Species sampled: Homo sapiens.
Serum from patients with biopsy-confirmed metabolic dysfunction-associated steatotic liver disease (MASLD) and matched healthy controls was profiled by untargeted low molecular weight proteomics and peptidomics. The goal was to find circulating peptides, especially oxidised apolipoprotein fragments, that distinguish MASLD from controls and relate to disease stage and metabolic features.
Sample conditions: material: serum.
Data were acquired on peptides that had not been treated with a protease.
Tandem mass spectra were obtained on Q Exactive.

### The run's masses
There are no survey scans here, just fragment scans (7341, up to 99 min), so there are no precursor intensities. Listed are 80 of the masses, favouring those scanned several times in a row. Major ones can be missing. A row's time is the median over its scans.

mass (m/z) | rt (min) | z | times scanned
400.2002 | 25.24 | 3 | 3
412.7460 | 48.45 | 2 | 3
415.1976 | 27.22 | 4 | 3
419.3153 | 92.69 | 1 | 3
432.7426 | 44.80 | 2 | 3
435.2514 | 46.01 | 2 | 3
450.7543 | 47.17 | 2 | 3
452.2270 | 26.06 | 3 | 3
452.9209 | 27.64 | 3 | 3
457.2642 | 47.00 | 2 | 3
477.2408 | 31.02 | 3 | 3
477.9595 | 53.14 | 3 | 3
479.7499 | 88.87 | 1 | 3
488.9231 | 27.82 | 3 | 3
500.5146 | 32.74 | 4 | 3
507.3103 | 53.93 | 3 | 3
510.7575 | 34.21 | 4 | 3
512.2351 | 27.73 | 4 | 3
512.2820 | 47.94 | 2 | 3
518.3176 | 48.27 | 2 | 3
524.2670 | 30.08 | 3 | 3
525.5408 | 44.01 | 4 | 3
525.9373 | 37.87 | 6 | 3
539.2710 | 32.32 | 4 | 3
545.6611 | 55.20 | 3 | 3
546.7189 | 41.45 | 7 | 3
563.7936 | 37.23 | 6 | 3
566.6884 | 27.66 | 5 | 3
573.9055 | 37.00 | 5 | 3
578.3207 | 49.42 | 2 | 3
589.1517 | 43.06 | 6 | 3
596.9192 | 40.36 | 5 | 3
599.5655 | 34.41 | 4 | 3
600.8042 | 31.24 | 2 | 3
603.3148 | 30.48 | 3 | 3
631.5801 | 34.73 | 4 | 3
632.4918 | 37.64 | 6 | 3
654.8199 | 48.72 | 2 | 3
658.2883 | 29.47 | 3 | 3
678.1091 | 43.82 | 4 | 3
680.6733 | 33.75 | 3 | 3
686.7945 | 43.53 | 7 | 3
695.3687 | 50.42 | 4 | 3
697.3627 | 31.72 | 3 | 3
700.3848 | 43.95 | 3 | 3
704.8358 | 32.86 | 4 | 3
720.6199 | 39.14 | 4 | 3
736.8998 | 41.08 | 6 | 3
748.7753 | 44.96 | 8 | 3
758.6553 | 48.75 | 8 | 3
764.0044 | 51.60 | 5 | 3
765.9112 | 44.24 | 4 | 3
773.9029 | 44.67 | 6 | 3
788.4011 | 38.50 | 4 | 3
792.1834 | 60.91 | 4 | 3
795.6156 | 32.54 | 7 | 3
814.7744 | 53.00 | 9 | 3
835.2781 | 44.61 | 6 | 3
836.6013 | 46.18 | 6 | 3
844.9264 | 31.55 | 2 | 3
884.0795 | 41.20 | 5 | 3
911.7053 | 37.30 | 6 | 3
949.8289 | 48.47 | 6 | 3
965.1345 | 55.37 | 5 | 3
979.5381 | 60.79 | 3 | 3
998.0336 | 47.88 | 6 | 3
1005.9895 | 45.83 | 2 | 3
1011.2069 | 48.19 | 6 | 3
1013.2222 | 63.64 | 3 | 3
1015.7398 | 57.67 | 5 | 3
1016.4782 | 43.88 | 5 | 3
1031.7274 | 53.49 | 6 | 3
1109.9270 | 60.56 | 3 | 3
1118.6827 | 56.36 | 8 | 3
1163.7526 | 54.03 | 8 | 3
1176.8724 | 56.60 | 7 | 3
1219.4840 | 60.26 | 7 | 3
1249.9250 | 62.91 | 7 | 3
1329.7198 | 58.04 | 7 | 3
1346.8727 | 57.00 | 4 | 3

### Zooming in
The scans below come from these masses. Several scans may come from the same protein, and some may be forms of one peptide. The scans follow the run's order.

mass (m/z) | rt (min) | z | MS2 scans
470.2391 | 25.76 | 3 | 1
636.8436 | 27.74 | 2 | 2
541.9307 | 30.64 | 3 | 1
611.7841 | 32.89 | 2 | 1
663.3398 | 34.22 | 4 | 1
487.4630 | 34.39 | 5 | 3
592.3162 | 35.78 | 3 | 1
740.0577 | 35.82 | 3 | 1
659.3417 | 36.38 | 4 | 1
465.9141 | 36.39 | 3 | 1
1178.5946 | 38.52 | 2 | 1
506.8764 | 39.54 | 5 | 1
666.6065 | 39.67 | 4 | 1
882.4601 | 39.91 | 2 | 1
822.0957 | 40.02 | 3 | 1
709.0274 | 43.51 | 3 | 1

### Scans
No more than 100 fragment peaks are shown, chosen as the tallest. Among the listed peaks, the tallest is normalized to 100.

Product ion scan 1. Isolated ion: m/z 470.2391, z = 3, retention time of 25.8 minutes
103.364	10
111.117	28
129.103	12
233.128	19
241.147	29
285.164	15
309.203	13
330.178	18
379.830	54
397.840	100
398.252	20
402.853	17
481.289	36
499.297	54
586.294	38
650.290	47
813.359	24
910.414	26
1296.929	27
Best match: RQLTPYAQRM(ox)E
Confidence in the match: high
Next best: n/a
Interpreted peaks: 241.15 [b4-H2O 2+]; 285.16 [b2]; 398.25 [b3]; 481.29 [b4-H2O]; 499.30 [b4]; 586.29 [y5-CH4SO]; 650.29 [y5]; 813.36 [y6]; 910.41 [y7]

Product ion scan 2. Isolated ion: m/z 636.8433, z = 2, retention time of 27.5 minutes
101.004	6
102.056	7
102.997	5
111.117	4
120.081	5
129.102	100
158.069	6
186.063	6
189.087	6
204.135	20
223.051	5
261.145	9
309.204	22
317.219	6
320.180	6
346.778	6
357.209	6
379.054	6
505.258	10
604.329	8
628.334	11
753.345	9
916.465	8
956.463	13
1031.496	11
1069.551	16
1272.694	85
Best match: KIDQNVEELKG
Confidence in the match: fairly high
Next best: n/a
Interpreted peaks: 102.06 [immonium E]; 204.14 [y2]; 317.22 [y3]; 357.21 [b3]; 628.33 [prec-NH3 2+]; 916.47 [y8]; 956.46 [b8]; 1031.50 [y9]; 1069.55 [b9]

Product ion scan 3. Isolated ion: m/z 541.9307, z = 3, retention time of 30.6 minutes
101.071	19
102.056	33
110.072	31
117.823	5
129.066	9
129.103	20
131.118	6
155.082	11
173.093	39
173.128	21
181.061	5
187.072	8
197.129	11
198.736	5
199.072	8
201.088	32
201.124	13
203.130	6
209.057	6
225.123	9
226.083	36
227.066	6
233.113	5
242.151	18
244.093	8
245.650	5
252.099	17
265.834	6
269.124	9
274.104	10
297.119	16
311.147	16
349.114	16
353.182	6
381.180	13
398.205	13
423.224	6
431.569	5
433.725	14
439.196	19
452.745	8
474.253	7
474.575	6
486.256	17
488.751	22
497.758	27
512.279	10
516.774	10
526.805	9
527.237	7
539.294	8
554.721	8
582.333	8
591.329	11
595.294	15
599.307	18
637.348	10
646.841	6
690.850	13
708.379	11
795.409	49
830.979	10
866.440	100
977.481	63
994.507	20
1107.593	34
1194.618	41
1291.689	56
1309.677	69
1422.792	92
Best match: ENADSLQASLRPHAD
Confidence in the match: high
Next best: n/a
Interpreted peaks: 101.07 [immonium Q]; 102.06 [a1]; 110.07 [immonium H]; 173.13 [int. SL-CO]; 187.07 [y2-H2O]; 201.12 [int. SL]; 226.08 [b2-H2O]; 227.07 [b2-NH3]; 242.15 [int. LQ]; 244.09 [b2]; 274.10 [int. ADS]; 297.12 [b3-H2O]; 398.21 [y7 2+]; 433.73 [y8 2+]; 439.20 [y4]; 488.75 [y9-H2O 2+]; 497.76 [y9 2+]; 595.29 [y5]; 690.85 [y13 2+]; 708.38 [y6]; 795.41 [y7]; 866.44 [y8]; 977.48 [y9-NH3]; 994.51 [y9]; 1107.59 [y10]; 1194.62 [y11]

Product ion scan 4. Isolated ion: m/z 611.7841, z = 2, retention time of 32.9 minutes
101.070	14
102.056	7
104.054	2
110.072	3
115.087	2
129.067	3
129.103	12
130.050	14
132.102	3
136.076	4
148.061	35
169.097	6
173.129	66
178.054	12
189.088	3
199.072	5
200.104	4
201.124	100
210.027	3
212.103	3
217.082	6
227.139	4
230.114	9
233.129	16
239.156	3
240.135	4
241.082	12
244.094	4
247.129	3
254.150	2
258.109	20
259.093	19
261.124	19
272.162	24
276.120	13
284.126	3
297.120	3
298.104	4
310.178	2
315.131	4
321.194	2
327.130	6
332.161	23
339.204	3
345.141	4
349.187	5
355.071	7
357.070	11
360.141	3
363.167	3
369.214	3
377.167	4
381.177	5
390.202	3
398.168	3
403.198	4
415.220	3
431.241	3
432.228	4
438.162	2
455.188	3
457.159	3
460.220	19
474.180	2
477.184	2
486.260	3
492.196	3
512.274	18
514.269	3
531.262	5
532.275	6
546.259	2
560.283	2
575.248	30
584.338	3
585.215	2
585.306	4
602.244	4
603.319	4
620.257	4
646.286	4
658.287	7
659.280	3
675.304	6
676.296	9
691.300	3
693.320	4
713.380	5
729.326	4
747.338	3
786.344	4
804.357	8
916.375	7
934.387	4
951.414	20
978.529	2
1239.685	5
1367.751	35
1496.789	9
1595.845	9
Best match: SLAPYAQDTQE
Confidence in the match: high
Next best: n/a
Interpreted peaks: 101.07 [immonium Q]; 102.06 [immonium E]; 130.05 [y1-H2O]; 136.08 [immonium Y]; 148.06 [y1]; 169.10 [int. AP]; 173.13 [a2]; 189.09 [int. DT-CO]; 199.07 [int. DT-H2O]; 200.10 [int. AQ]; 201.12 [b2]; 212.10 [int. TQ-H2O]; 217.08 [int. DT]; 230.11 [int. TQ]; 233.13 [int. PY-CO]; 244.09 [int. QD]; 254.15 [b3-H2O]; 258.11 [y2-H2O]; 259.09 [y2-NH3]; 261.12 [int. PY]; 272.16 [b3]; 276.12 [y2]; 315.13 [int. AQD]; 327.13 [int. QDT-H2O]; 332.16 [int. APY]; 345.14 [int. QDT]; 360.14 [y3-NH3]; 363.17 [int. YAQ]; 369.21 [b4]; 377.17 [y3]; 403.20 [int. APYA]; 460.22 [int. PYAQ]; 474.18 [y4-H2O]; 492.20 [y4]; 514.27 [b5-H2O]; 532.28 [b5]; 575.25 [int. PYAQD]; 585.31 [b6-H2O]; 602.24 [y5-H2O]; 603.32 [b6]; 620.26 [y5]; 676.30 [int. PYAQDT]; 691.30 [y6]; 934.39 [y8-NH3]; 951.41 [y8]

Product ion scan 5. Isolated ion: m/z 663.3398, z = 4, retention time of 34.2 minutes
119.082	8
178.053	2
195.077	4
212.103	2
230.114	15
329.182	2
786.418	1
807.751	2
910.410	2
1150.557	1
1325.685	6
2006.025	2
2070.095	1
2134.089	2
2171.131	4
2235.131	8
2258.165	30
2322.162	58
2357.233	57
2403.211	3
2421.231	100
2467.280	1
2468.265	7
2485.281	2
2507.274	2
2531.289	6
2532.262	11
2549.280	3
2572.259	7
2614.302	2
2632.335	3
Best match: TQVSTQAEQLRRQLTPYAQRM(ox)E
Confidence in the match: fairly high
Next best: n/a
Interpreted peaks: 212.10 [b2-H2O]; 230.11 [b2]; 329.18 [b3]; 807.75 [y20 3+]; 910.41 [y7]; 2006.03 [y16]; 2070.10 [y17-CH4SO]; 2134.09 [y17]; 2171.13 [y18-CH4SO]; 2235.13 [y18]; 2258.17 [y19-CH4SO]; 2322.16 [y19]; 2357.23 [y20-CH4SO]; 2403.21 [y20-H2O]; 2421.23 [y20]; 2485.28 [b21-H2O]; 2531.29 [y21-H2O]; 2532.26 [y21-NH3]; 2549.28 [y21]

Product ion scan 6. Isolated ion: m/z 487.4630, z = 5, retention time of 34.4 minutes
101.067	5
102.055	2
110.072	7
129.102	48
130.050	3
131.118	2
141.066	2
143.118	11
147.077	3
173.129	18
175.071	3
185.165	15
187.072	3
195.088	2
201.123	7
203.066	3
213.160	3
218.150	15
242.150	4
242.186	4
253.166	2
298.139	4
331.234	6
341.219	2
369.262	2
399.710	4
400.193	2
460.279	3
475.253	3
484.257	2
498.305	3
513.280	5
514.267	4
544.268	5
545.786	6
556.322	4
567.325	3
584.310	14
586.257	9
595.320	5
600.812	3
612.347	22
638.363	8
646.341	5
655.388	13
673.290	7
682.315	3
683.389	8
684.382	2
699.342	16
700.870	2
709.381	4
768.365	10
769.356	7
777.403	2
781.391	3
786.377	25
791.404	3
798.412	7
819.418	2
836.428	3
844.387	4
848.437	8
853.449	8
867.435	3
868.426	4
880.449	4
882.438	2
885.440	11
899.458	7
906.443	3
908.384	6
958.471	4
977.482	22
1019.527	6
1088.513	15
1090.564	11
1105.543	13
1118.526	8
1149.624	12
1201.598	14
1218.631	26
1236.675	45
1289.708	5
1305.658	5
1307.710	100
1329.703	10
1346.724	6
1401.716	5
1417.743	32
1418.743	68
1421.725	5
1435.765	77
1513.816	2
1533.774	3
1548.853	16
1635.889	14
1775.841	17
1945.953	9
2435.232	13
Best match: VLRENADSLQASLRPHADELKA
Confidence in the match: high
Next best: n/a
Interpreted peaks: 101.07 [y2-NH3 2+]; 102.06 [immonium E]; 110.07 [immonium H]; 175.07 [int. DS-CO]; 185.17 [a2]; 187.07 [int. AD]; 201.12 [y2-NH3]; 203.07 [int. DS]; 213.16 [b2]; 218.15 [y2]; 242.15 [int. LQ]; 242.19 [int. LK]; 331.23 [y3]; 369.26 [b3]; 399.71 [b7 2+]; 400.19 [int. REN]; 460.28 [y4]; 498.31 [b4]; 513.28 [int. LREN]; 584.31 [y16 3+]; 595.32 [b5-NH3]; 612.35 [b5]; 646.34 [y6]; 655.39 [a6]; 683.39 [b6]; 709.38 [y13-H2O 2+]; 781.39 [b7-NH3]; 798.41 [b7]; 867.44 [b8-H2O]; 868.43 [b8-NH3]; 880.45 [y8]; 885.44 [b8]; 1019.53 [y9-NH3]; 1236.68 [y11]; 1289.71 [y12-H2O]; 1307.71 [y12]; 1417.74 [y13-H2O]; 1418.74 [y13-NH3]; 1435.77 [y13]; 1548.85 [y14]; 1635.89 [y15]

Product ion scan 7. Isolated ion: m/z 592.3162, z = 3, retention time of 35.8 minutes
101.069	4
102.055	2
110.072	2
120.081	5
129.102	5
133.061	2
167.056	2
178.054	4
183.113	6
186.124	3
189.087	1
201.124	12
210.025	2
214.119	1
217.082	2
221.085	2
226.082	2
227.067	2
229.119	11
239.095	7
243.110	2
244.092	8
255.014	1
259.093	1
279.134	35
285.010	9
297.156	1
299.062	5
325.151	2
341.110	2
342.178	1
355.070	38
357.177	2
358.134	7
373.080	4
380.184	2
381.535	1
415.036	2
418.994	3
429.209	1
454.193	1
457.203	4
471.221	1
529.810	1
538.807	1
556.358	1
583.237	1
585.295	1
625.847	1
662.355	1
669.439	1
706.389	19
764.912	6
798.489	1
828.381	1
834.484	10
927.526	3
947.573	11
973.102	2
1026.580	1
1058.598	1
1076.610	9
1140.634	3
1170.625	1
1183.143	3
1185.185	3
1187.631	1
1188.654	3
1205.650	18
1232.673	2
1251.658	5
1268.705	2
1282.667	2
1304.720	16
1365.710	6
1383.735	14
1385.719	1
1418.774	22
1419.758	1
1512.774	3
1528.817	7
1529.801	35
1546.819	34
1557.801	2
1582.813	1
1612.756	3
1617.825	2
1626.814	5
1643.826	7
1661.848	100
Best match: IDQNVEELKGRLTPY
Confidence in the match: high
Next best: n/a
Interpreted peaks: 102.06 [immonium E]; 186.12 [int. KG]; 201.12 [a2]; 214.12 [int. NV]; 229.12 [b2]; 243.11 [int. QN]; 244.09 [int. DQ]; 259.09 [int. EE]; 279.13 [y2]; 342.18 [int. QNV]; 357.18 [b3]; 358.13 [int. DQN]; 380.18 [y3]; 454.19 [b4-NH3]; 457.20 [int. DQNV]; 471.22 [b4]; 529.81 [y9-H2O 2+]; 538.81 [y9 2+]; 706.39 [y6]; 764.91 [y13-H2O 2+]; 828.38 [b7]; 834.48 [y7]; 947.57 [y8]; 1058.60 [y9-H2O]; 1076.61 [y9]; 1187.63 [y10-H2O]; 1205.65 [y10]; 1282.67 [b11]; 1304.72 [y11]; 1418.77 [y12]; 1528.82 [y13-H2O]; 1529.80 [y13-NH3]; 1546.82 [y13]; 1643.83 [y14-H2O]; 1661.85 [y14]

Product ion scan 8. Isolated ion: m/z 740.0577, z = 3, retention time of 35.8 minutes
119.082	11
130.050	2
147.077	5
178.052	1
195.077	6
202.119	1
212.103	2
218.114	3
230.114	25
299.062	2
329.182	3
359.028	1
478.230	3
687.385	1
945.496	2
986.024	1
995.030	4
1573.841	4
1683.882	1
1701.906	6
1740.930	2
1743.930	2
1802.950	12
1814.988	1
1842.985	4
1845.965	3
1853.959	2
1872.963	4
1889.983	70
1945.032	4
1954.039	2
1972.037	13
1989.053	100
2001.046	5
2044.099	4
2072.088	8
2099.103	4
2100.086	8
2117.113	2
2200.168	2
Compared with scan 5, this peptide measures about 432.18 Da lighter. Recurring here: that scan's b2 and b3. Moved by the same mass: scan 5's y7 to 478.23 (y4 here), y16 to 1573.84 (y13 here), y17 to 1701.91 (y14 here), y18 to 1802.95 (y15 here), y19 to 1889.98 (y16 here).
Best match: TQVSTQAEQLRRQLTPYAQ
Confidence in the match: high
Next best: n/a
Interpreted peaks: 130.05 [y1-NH3]; 147.08 [y1]; 202.12 [a2]; 212.10 [b2-H2O]; 218.11 [y2]; 230.11 [b2]; 329.18 [b3]; 478.23 [y4]; 687.39 [y11 2+]; 945.50 [y16 2+]; 986.02 [y17-H2O 2+]; 995.03 [y17 2+]; 1573.84 [y13]; 1683.88 [y14-H2O]; 1701.91 [y14]; 1740.93 [b15]; 1802.95 [y15]; 1872.96 [y16-NH3]; 1889.98 [y16]; 1972.04 [y17-NH3]; 1989.05 [y17]; 2001.05 [b17]; 2044.10 [a18]; 2072.09 [b18]; 2099.10 [y18-H2O]; 2100.09 [y18-NH3]; 2117.11 [y18]

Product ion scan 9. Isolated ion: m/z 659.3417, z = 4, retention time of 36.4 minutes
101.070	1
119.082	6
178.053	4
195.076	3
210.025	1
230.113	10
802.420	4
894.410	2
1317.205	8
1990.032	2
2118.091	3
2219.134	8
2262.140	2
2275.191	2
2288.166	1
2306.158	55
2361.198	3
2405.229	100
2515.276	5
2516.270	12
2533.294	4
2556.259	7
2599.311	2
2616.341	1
Relative to scan 5, the neutral mass is about 15.99 Da lighter. Shared peaks include scan 5's b2. Moved by the same mass: scan 5's y7 to 894.41, y16 to 1990.03, y17 to 2118.09, y18 to 2219.13, y19 to 2306.16.
Best match: TQVSTQAEQLRRQLTPYAQRME
Confidence in the match: fairly high
Next best: n/a
Interpreted peaks: 101.07 [immonium Q]; 230.11 [b2]; 802.42 [y20 3+]; 894.41 [y7]; 1990.03 [y16]; 2118.09 [y17]; 2219.13 [y18]; 2288.17 [y19-H2O]; 2306.16 [y19]; 2405.23 [y20]; 2515.28 [y21-H2O]; 2516.27 [y21-NH3]; 2533.29 [y21]

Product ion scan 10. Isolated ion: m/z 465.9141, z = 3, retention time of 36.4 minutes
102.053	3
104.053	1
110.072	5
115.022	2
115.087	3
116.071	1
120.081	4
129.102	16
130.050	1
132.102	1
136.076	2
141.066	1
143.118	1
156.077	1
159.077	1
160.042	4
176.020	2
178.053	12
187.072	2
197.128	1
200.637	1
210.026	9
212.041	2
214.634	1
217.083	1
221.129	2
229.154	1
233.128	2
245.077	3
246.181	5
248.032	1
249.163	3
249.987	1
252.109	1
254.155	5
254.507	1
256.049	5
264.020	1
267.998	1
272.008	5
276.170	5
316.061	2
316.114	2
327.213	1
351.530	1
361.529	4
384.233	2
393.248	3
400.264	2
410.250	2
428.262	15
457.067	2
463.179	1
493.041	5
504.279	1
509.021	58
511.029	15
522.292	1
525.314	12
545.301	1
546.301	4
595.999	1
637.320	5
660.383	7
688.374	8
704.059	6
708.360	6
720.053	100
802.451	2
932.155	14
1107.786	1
Best match: GRLTPYADEFKV
Confidence in the match: high
Next best: n/a
Interpreted peaks: 120.08 [immonium F]; 136.08 [immonium Y]; 197.13 [y3 2+]; 214.63 [b4 2+]; 229.15 [y2-NH3]; 246.18 [y2]; 254.16 [b5-H2O 2+]; 327.21 [b3]; 393.25 [y3]; 400.26 [a4]; 410.25 [b4-H2O]; 428.26 [b4]; 504.28 [y4-H2O]; 522.29 [y4]; 525.31 [b5]; 637.32 [y5]; 660.38 [a6]; 688.37 [b6]; 708.36 [y6]

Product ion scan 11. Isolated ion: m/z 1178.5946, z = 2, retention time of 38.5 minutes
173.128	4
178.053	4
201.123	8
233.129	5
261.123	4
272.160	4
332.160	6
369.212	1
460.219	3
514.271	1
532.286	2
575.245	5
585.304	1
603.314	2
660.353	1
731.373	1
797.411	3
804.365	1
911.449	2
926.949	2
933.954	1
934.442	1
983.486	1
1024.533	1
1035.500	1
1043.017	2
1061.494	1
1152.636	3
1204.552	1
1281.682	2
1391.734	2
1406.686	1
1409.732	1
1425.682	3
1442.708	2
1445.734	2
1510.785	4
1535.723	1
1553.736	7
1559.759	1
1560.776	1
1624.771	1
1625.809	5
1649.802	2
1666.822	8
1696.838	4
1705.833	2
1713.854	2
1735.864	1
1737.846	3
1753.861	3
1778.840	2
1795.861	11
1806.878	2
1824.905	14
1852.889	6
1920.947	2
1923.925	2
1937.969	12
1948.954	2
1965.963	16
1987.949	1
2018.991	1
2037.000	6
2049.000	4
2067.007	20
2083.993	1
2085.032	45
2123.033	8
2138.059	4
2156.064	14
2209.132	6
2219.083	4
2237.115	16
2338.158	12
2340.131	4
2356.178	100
Relative to scan 4, the neutral mass is about 1133.62 Da heavier. The peaks in common include scan 4's b2, b3, b4, b5 and b6. Shifted by that mass: scan 4's y1 to 1281.68 (y11 here), y2 to 1409.73 (y12 here), y3 to 1510.79 (y13 here), y4 to 1625.81 (y14 here), y5 to 1753.86 (y15 here).
Best match: SLAPYAQDTQEKLNHQLEGLT
Confidence in the match: high
Next best: n/a
Interpreted peaks: 173.13 [a2]; 201.12 [b2]; 233.13 [int. PY-CO]; 261.12 [int. PY]; 272.16 [b3]; 332.16 [int. APY]; 369.21 [b4]; 460.22 [int. PYAQ]; 514.27 [b5-H2O]; 532.29 [b5]; 575.25 [int. PYAQD]; 585.30 [b6-H2O]; 603.31 [b6]; 660.35 [y6]; 731.37 [b7]; 797.41 [y7]; 911.45 [y8]; 1024.53 [y9]; 1043.02 [y18 2+]; 1152.64 [y10]; 1204.55 [b11]; 1281.68 [y11]; 1391.73 [y12-H2O]; 1409.73 [y12]; 1445.73 [b13]; 1510.79 [y13]; 1559.76 [b14]; 1625.81 [y14]; 1696.84 [b15]; 1735.86 [y15-H2O]; 1753.86 [y15]; 1806.88 [b16-H2O]; 1824.91 [b16]; 1920.95 [b17-NH3]; 1937.97 [b17]; 1987.95 [y17]; 2049.00 [b18-H2O]; 2067.01 [b18]; 2085.03 [y18]; 2138.06 [y19-H2O]; 2156.06 [y19]; 2209.13 [a20]; 2219.08 [b20-H2O]; 2237.12 [b20]; 2356.18 [prec]

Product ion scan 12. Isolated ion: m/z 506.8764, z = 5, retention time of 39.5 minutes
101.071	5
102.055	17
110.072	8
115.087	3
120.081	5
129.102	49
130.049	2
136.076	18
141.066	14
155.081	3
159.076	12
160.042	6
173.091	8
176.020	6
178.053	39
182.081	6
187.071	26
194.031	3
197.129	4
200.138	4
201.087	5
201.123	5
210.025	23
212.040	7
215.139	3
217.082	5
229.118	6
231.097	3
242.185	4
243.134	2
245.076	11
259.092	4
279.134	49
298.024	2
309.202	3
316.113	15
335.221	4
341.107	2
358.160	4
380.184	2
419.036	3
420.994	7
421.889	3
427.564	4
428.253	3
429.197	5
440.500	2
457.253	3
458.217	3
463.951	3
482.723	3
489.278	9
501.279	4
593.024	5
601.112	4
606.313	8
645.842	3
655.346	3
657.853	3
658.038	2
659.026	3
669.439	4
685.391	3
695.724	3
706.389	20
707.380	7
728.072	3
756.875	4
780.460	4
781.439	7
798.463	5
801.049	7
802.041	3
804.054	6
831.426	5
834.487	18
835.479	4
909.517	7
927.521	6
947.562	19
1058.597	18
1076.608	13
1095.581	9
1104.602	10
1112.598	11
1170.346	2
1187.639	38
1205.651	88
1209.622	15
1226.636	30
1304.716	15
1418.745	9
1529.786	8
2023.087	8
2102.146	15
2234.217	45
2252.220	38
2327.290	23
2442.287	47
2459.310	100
Relative to scan 7, the neutral mass is about 755.42 Da heavier. Recurring here: that scan's y2, y3, y6, y7, y8, y9, y10 and y11. Shifted by that mass: that scan's b3 to 1112.60 (b10 here), b4 to 1226.64 (b11 here).
Best match: ADELKAKIDQNVEELKGRLTPY
Confidence in the match: high
Next best: n/a
Interpreted peaks: 101.07 [immonium Q]; 102.06 [immonium E]; 136.08 [immonium Y]; 159.08 [a2]; 182.08 [y1]; 187.07 [b2]; 197.13 [int. LT-H2O]; 200.14 [int. KA]; 201.12 [int. ID-CO]; 215.14 [int. LT]; 217.08 [int. DE-CO]; 229.12 [int. ID]; 231.10 [int. EE-CO]; 242.19 [int. LK]; 243.13 [int. EL]; 245.08 [int. DE]; 259.09 [int. EE]; 279.13 [y2]; 316.11 [b3]; 358.16 [int. DEL]; 380.18 [y3]; 428.25 [int. AKID]; 429.20 [b4]; 706.39 [y6]; 831.43 [y14 2+]; 834.49 [y7]; 947.56 [y8]; 1058.60 [y9-H2O]; 1076.61 [y9]; 1112.60 [b10]; 1187.64 [y10-H2O]; 1205.65 [y10]; 1226.64 [b11]; 1304.72 [y11]; 1529.79 [y13-NH3]; 2102.15 [y18]; 2234.22 [b20-H2O]; 2252.22 [b20]; 2442.29 [y21-NH3]; 2459.31 [y21]

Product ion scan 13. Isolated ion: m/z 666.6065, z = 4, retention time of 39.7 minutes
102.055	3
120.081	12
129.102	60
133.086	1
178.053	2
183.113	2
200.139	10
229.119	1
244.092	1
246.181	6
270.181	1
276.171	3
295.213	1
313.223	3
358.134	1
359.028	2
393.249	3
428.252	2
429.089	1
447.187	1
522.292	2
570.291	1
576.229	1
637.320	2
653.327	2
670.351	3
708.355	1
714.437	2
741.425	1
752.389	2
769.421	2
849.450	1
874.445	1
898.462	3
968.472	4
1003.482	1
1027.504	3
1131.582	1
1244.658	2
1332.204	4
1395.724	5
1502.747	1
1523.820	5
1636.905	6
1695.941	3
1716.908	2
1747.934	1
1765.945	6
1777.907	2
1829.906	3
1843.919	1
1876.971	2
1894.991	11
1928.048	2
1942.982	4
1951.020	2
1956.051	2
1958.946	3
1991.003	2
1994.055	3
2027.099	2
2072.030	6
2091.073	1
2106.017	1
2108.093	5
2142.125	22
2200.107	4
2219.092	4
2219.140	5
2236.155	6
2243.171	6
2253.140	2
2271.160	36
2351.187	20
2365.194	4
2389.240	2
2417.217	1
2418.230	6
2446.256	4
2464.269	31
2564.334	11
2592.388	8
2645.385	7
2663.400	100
Against scan 10, the neutral mass is about 1267.68 Da heavier. Recurring here: that scan's y2, y3, y4, y5 and y6. Shifted by that mass: scan 10's b4 to 1695.94 (b15 here), b6 to 1956.05 (b17 here).
Best match: AKIDQNVEELKGRLTPYADEFKV
Confidence in the match: high
Next best: n/a
Interpreted peaks: 102.06 [immonium E]; 120.08 [immonium F]; 183.11 [b2-NH3]; 200.14 [b2]; 229.12 [int. ID]; 244.09 [int. DQ]; 246.18 [y2]; 276.17 [int. FK]; 295.21 [b3-H2O]; 313.22 [b3]; 358.13 [int. DQN]; 393.25 [y3]; 428.25 [b4]; 447.19 [int. PYAD]; 522.29 [y4]; 576.23 [int. PYADE]; 637.32 [y5]; 653.33 [b6-NH3]; 670.35 [b6]; 708.36 [y6]; 741.43 [a7]; 752.39 [b7-NH3]; 769.42 [b7]; 849.45 [b22 3+]; 898.46 [b8]; 968.47 [y8]; 1027.50 [b9]; 1332.20 [prec 2+]; 1395.72 [y12]; 1523.82 [y13]; 1636.91 [y14]; 1695.94 [b15]; 1747.93 [y15-H2O]; 1765.95 [y15]; 1876.97 [y16-H2O]; 1894.99 [y16]; 1928.05 [a17]; 1956.05 [b17]; 1994.06 [y17]; 2027.10 [b18]; 2091.07 [y18-NH3]; 2108.09 [y18]; 2142.13 [b19]; 2219.14 [y19-NH3]; 2236.16 [y19]; 2243.17 [a20]; 2253.14 [b20-H2O]; 2271.16 [b20]; 2351.19 [y20]; 2418.23 [b21]; 2446.26 [y21-H2O]; 2464.27 [y21]; 2663.40 [prec]

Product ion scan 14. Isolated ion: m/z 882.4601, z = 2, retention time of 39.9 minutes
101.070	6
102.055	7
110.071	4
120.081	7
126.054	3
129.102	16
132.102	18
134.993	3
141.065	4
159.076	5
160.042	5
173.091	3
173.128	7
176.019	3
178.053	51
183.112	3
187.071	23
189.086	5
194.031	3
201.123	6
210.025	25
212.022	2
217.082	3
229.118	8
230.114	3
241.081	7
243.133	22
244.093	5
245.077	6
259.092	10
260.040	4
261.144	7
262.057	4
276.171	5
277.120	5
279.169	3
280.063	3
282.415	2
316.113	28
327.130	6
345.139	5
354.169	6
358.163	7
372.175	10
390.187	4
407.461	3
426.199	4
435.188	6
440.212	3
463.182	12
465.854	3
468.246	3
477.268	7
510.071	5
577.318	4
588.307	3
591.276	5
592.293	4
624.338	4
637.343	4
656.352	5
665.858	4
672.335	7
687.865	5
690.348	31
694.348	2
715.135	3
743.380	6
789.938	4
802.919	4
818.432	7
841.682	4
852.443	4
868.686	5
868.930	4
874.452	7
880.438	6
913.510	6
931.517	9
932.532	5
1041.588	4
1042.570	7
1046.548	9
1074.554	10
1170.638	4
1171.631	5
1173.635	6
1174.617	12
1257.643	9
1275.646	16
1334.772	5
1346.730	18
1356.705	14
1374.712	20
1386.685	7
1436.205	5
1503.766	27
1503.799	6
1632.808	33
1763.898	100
Best match: ADEFKVKIDQTVEEL
Confidence in the match: high
Next best: n/a
Interpreted peaks: 101.07 [immonium Q]; 102.06 [immonium E]; 120.08 [immonium F]; 132.10 [y1]; 159.08 [a2]; 173.13 [int. TV-CO]; 183.11 [int. TV-H2O]; 187.07 [b2]; 201.12 [int. TV]; 217.08 [int. DE-CO]; 229.12 [int. ID]; 230.11 [int. QT]; 241.08 [int. EE-H2O]; 243.13 [y2-H2O]; 244.09 [int. DQ]; 245.08 [int. DE]; 259.09 [int. EE]; 261.14 [y2]; 276.17 [int. FK]; 277.12 [int. EF]; 316.11 [b3]; 327.13 [int. DQT-H2O]; 345.14 [int. DQT]; 358.16 [int. VEE]; 372.18 [y3-H2O]; 390.19 [y3]; 435.19 [a4]; 463.18 [b4]; 591.28 [b5]; 672.34 [b6-H2O]; 687.87 [b12 2+]; 690.35 [b6]; 743.38 [b13-H2O 2+]; 818.43 [b7]; 913.51 [b8-H2O]; 931.52 [b8]; 1046.55 [b9]; 1173.64 [y10]; 1174.62 [b10]; 1257.64 [b11-H2O]; 1275.65 [b11]; 1346.73 [a12]; 1356.71 [b12-H2O]; 1374.71 [b12]; 1503.77 [b13]; 1632.81 [b14]; 1763.90 [prec]

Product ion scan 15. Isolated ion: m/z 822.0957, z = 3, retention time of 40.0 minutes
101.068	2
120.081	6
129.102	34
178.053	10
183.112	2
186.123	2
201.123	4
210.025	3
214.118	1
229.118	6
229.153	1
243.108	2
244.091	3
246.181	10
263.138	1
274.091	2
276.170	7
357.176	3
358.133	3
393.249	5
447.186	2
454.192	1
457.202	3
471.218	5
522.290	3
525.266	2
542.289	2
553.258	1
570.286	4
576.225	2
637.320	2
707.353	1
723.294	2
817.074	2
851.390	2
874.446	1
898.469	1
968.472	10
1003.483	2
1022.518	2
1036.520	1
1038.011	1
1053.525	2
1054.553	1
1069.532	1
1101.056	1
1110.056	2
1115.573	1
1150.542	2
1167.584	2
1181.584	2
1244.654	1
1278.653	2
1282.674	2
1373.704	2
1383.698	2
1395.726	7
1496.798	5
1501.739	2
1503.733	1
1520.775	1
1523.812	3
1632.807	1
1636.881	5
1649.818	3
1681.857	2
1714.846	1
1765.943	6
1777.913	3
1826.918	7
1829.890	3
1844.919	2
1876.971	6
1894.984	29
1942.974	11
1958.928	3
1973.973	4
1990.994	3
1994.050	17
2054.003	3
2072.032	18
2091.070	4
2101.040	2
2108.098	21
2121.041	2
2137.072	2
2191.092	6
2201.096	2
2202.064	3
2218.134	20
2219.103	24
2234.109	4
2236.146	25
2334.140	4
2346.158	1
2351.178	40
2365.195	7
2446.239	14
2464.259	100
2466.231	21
Against scan 13, the neutral mass is about 199.13 Da lighter. Recurring here: scan 13's y13, y14, y15, y16, y17, y18, y19 and y20. Shifted by that mass: that scan's b4 to 229.12 (b2 here), b6 to 471.22 (b4 here), b7 to 570.29 (b5 here), b15 to 1496.80 (b13 here), b19 to 1942.97 (b17 here).
Best match: IDQNVEELKGRLTPYADEFKV
Confidence in the match: high
Next best: n/a
Interpreted peaks: 120.08 [immonium F]; 186.12 [int. KG]; 201.12 [a2]; 214.12 [int. NV]; 229.12 [b2]; 229.15 [y2-NH3]; 243.11 [int. QN]; 244.09 [int. DQ]; 246.18 [y2]; 276.17 [int. FK]; 357.18 [b3]; 358.13 [int. DQN]; 393.25 [y3]; 447.19 [int. PYAD]; 454.19 [b4-NH3]; 457.20 [int. DQNV]; 471.22 [b4]; 522.29 [y4]; 542.29 [a5]; 553.26 [b5-NH3]; 570.29 [b5]; 576.23 [int. PYADE]; 637.32 [y5]; 723.29 [int. PYADEF]; 968.47 [y8]; 1036.52 [b18 2+]; 1054.55 [y18 2+]; 1101.06 [b19-H2O 2+]; 1110.06 [b19 2+]; 1167.58 [y20-NH3 2+]; 1282.67 [b11]; 1395.73 [y12]; 1496.80 [b13]; 1523.81 [y13]; 1636.88 [y14]; 1765.94 [y15]; 1876.97 [y16-H2O]; 1894.98 [y16]; 1942.97 [b17]; 1994.05 [y17]; 2054.00 [b18-H2O]; 2072.03 [b18]; 2091.07 [y18-NH3]; 2108.10 [y18]; 2191.09 [a19]; 2201.10 [b19-H2O]; 2202.06 [b19-NH3]; 2218.13 [y19-H2O]; 2219.10 [b19]; 2236.15 [y19]; 2334.14 [y20-NH3]; 2351.18 [y20]; 2464.26 [prec]

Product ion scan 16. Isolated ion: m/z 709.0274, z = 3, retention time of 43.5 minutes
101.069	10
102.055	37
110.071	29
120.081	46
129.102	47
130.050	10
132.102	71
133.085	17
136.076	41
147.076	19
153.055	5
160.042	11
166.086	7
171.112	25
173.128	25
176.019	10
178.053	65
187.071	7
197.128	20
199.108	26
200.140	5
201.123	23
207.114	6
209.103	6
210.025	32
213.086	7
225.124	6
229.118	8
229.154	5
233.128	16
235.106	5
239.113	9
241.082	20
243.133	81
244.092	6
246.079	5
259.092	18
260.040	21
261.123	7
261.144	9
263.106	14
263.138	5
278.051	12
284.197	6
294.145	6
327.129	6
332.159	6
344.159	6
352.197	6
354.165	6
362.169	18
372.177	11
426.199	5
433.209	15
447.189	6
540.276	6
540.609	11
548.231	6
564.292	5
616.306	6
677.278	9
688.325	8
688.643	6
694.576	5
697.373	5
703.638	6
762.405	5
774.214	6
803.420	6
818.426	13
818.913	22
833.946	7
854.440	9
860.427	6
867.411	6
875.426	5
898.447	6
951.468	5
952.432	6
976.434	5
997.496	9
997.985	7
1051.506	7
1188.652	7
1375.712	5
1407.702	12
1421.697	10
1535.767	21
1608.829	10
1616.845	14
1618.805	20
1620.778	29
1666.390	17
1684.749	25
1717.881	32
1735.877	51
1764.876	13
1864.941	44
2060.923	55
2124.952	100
Against scan 14, this peptide measures about 361.15 Da heavier. The peaks in common include that scan's y1 and y2. Shifted by that mass: scan 14's b2 to 548.23 (b5 here), b3 to 677.28 (b6 here), b5 to 952.43 (b8 here), b6 to 1051.51 (b9 here), b9 to 1407.70 (b12 here).
Best match: TPYADEFKVKIDQTVEEL
Confidence in the match: high
Next best: n/a
Interpreted peaks: 101.07 [immonium Q]; 102.06 [immonium E]; 120.08 [immonium F]; 132.10 [y1]; 136.08 [immonium Y]; 171.11 [a2]; 199.11 [b2]; 243.13 [y2-H2O]; 261.14 [y2]; 332.16 [int. PYA]; 344.16 [b3-H2O]; 362.17 [b3]; 372.18 [y3-H2O]; 433.21 [b4]; 447.19 [int. PYAD]; 548.23 [b5]; 677.28 [b6]; 818.91 [b14 2+]; 952.43 [b8]; 997.50 [b17 2+]; 1051.51 [b9]; 1407.70 [b12]; 1535.77 [b13]; 1618.81 [b14-H2O]; 1717.88 [b15-H2O]; 1735.88 [b15]; 1864.94 [b16]

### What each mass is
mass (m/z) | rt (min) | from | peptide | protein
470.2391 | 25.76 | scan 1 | RQLTPYAQRM(ox)E | APOA4
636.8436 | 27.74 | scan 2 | KIDQNVEELKG | APOA4
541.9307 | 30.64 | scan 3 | ENADSLQASLRPHAD | APOA4
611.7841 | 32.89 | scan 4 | SLAPYAQDTQE | APOA4
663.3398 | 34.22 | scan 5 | TQVSTQAEQLRRQLTPYAQRM(ox)E | APOA4
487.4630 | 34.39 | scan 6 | VLRENADSLQASLRPHADELKA | APOA4
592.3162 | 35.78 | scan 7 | IDQNVEELKGRLTPY | APOA4
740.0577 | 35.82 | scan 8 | TQVSTQAEQLRRQLTPYAQ | APOA4
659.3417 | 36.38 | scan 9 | TQVSTQAEQLRRQLTPYAQRME | APOA4
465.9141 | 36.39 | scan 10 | GRLTPYADEFKV | APOA4
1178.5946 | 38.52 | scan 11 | SLAPYAQDTQEKLNHQLEGLT | APOA4
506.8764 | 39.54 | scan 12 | ADELKAKIDQNVEELKGRLTPY | APOA4
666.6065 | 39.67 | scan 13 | AKIDQNVEELKGRLTPYADEFKV | APOA4
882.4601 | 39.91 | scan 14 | ADEFKVKIDQTVEEL | APOA4
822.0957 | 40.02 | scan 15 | IDQNVEELKGRLTPYADEFKV | APOA4
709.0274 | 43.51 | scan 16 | TPYADEFKVKIDQTVEEL | APOA4

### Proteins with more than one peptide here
- Scans 1, 2, 3, 4, 5, 6, 7, 8, 9, 10, 11, 12, 13, 14, 15 and 16: 15 peptides of Apolipoprotein A-IV (APOA4, P06727). These scans cover residues 144-165, 167-219 and 222-242 of its 396 residues.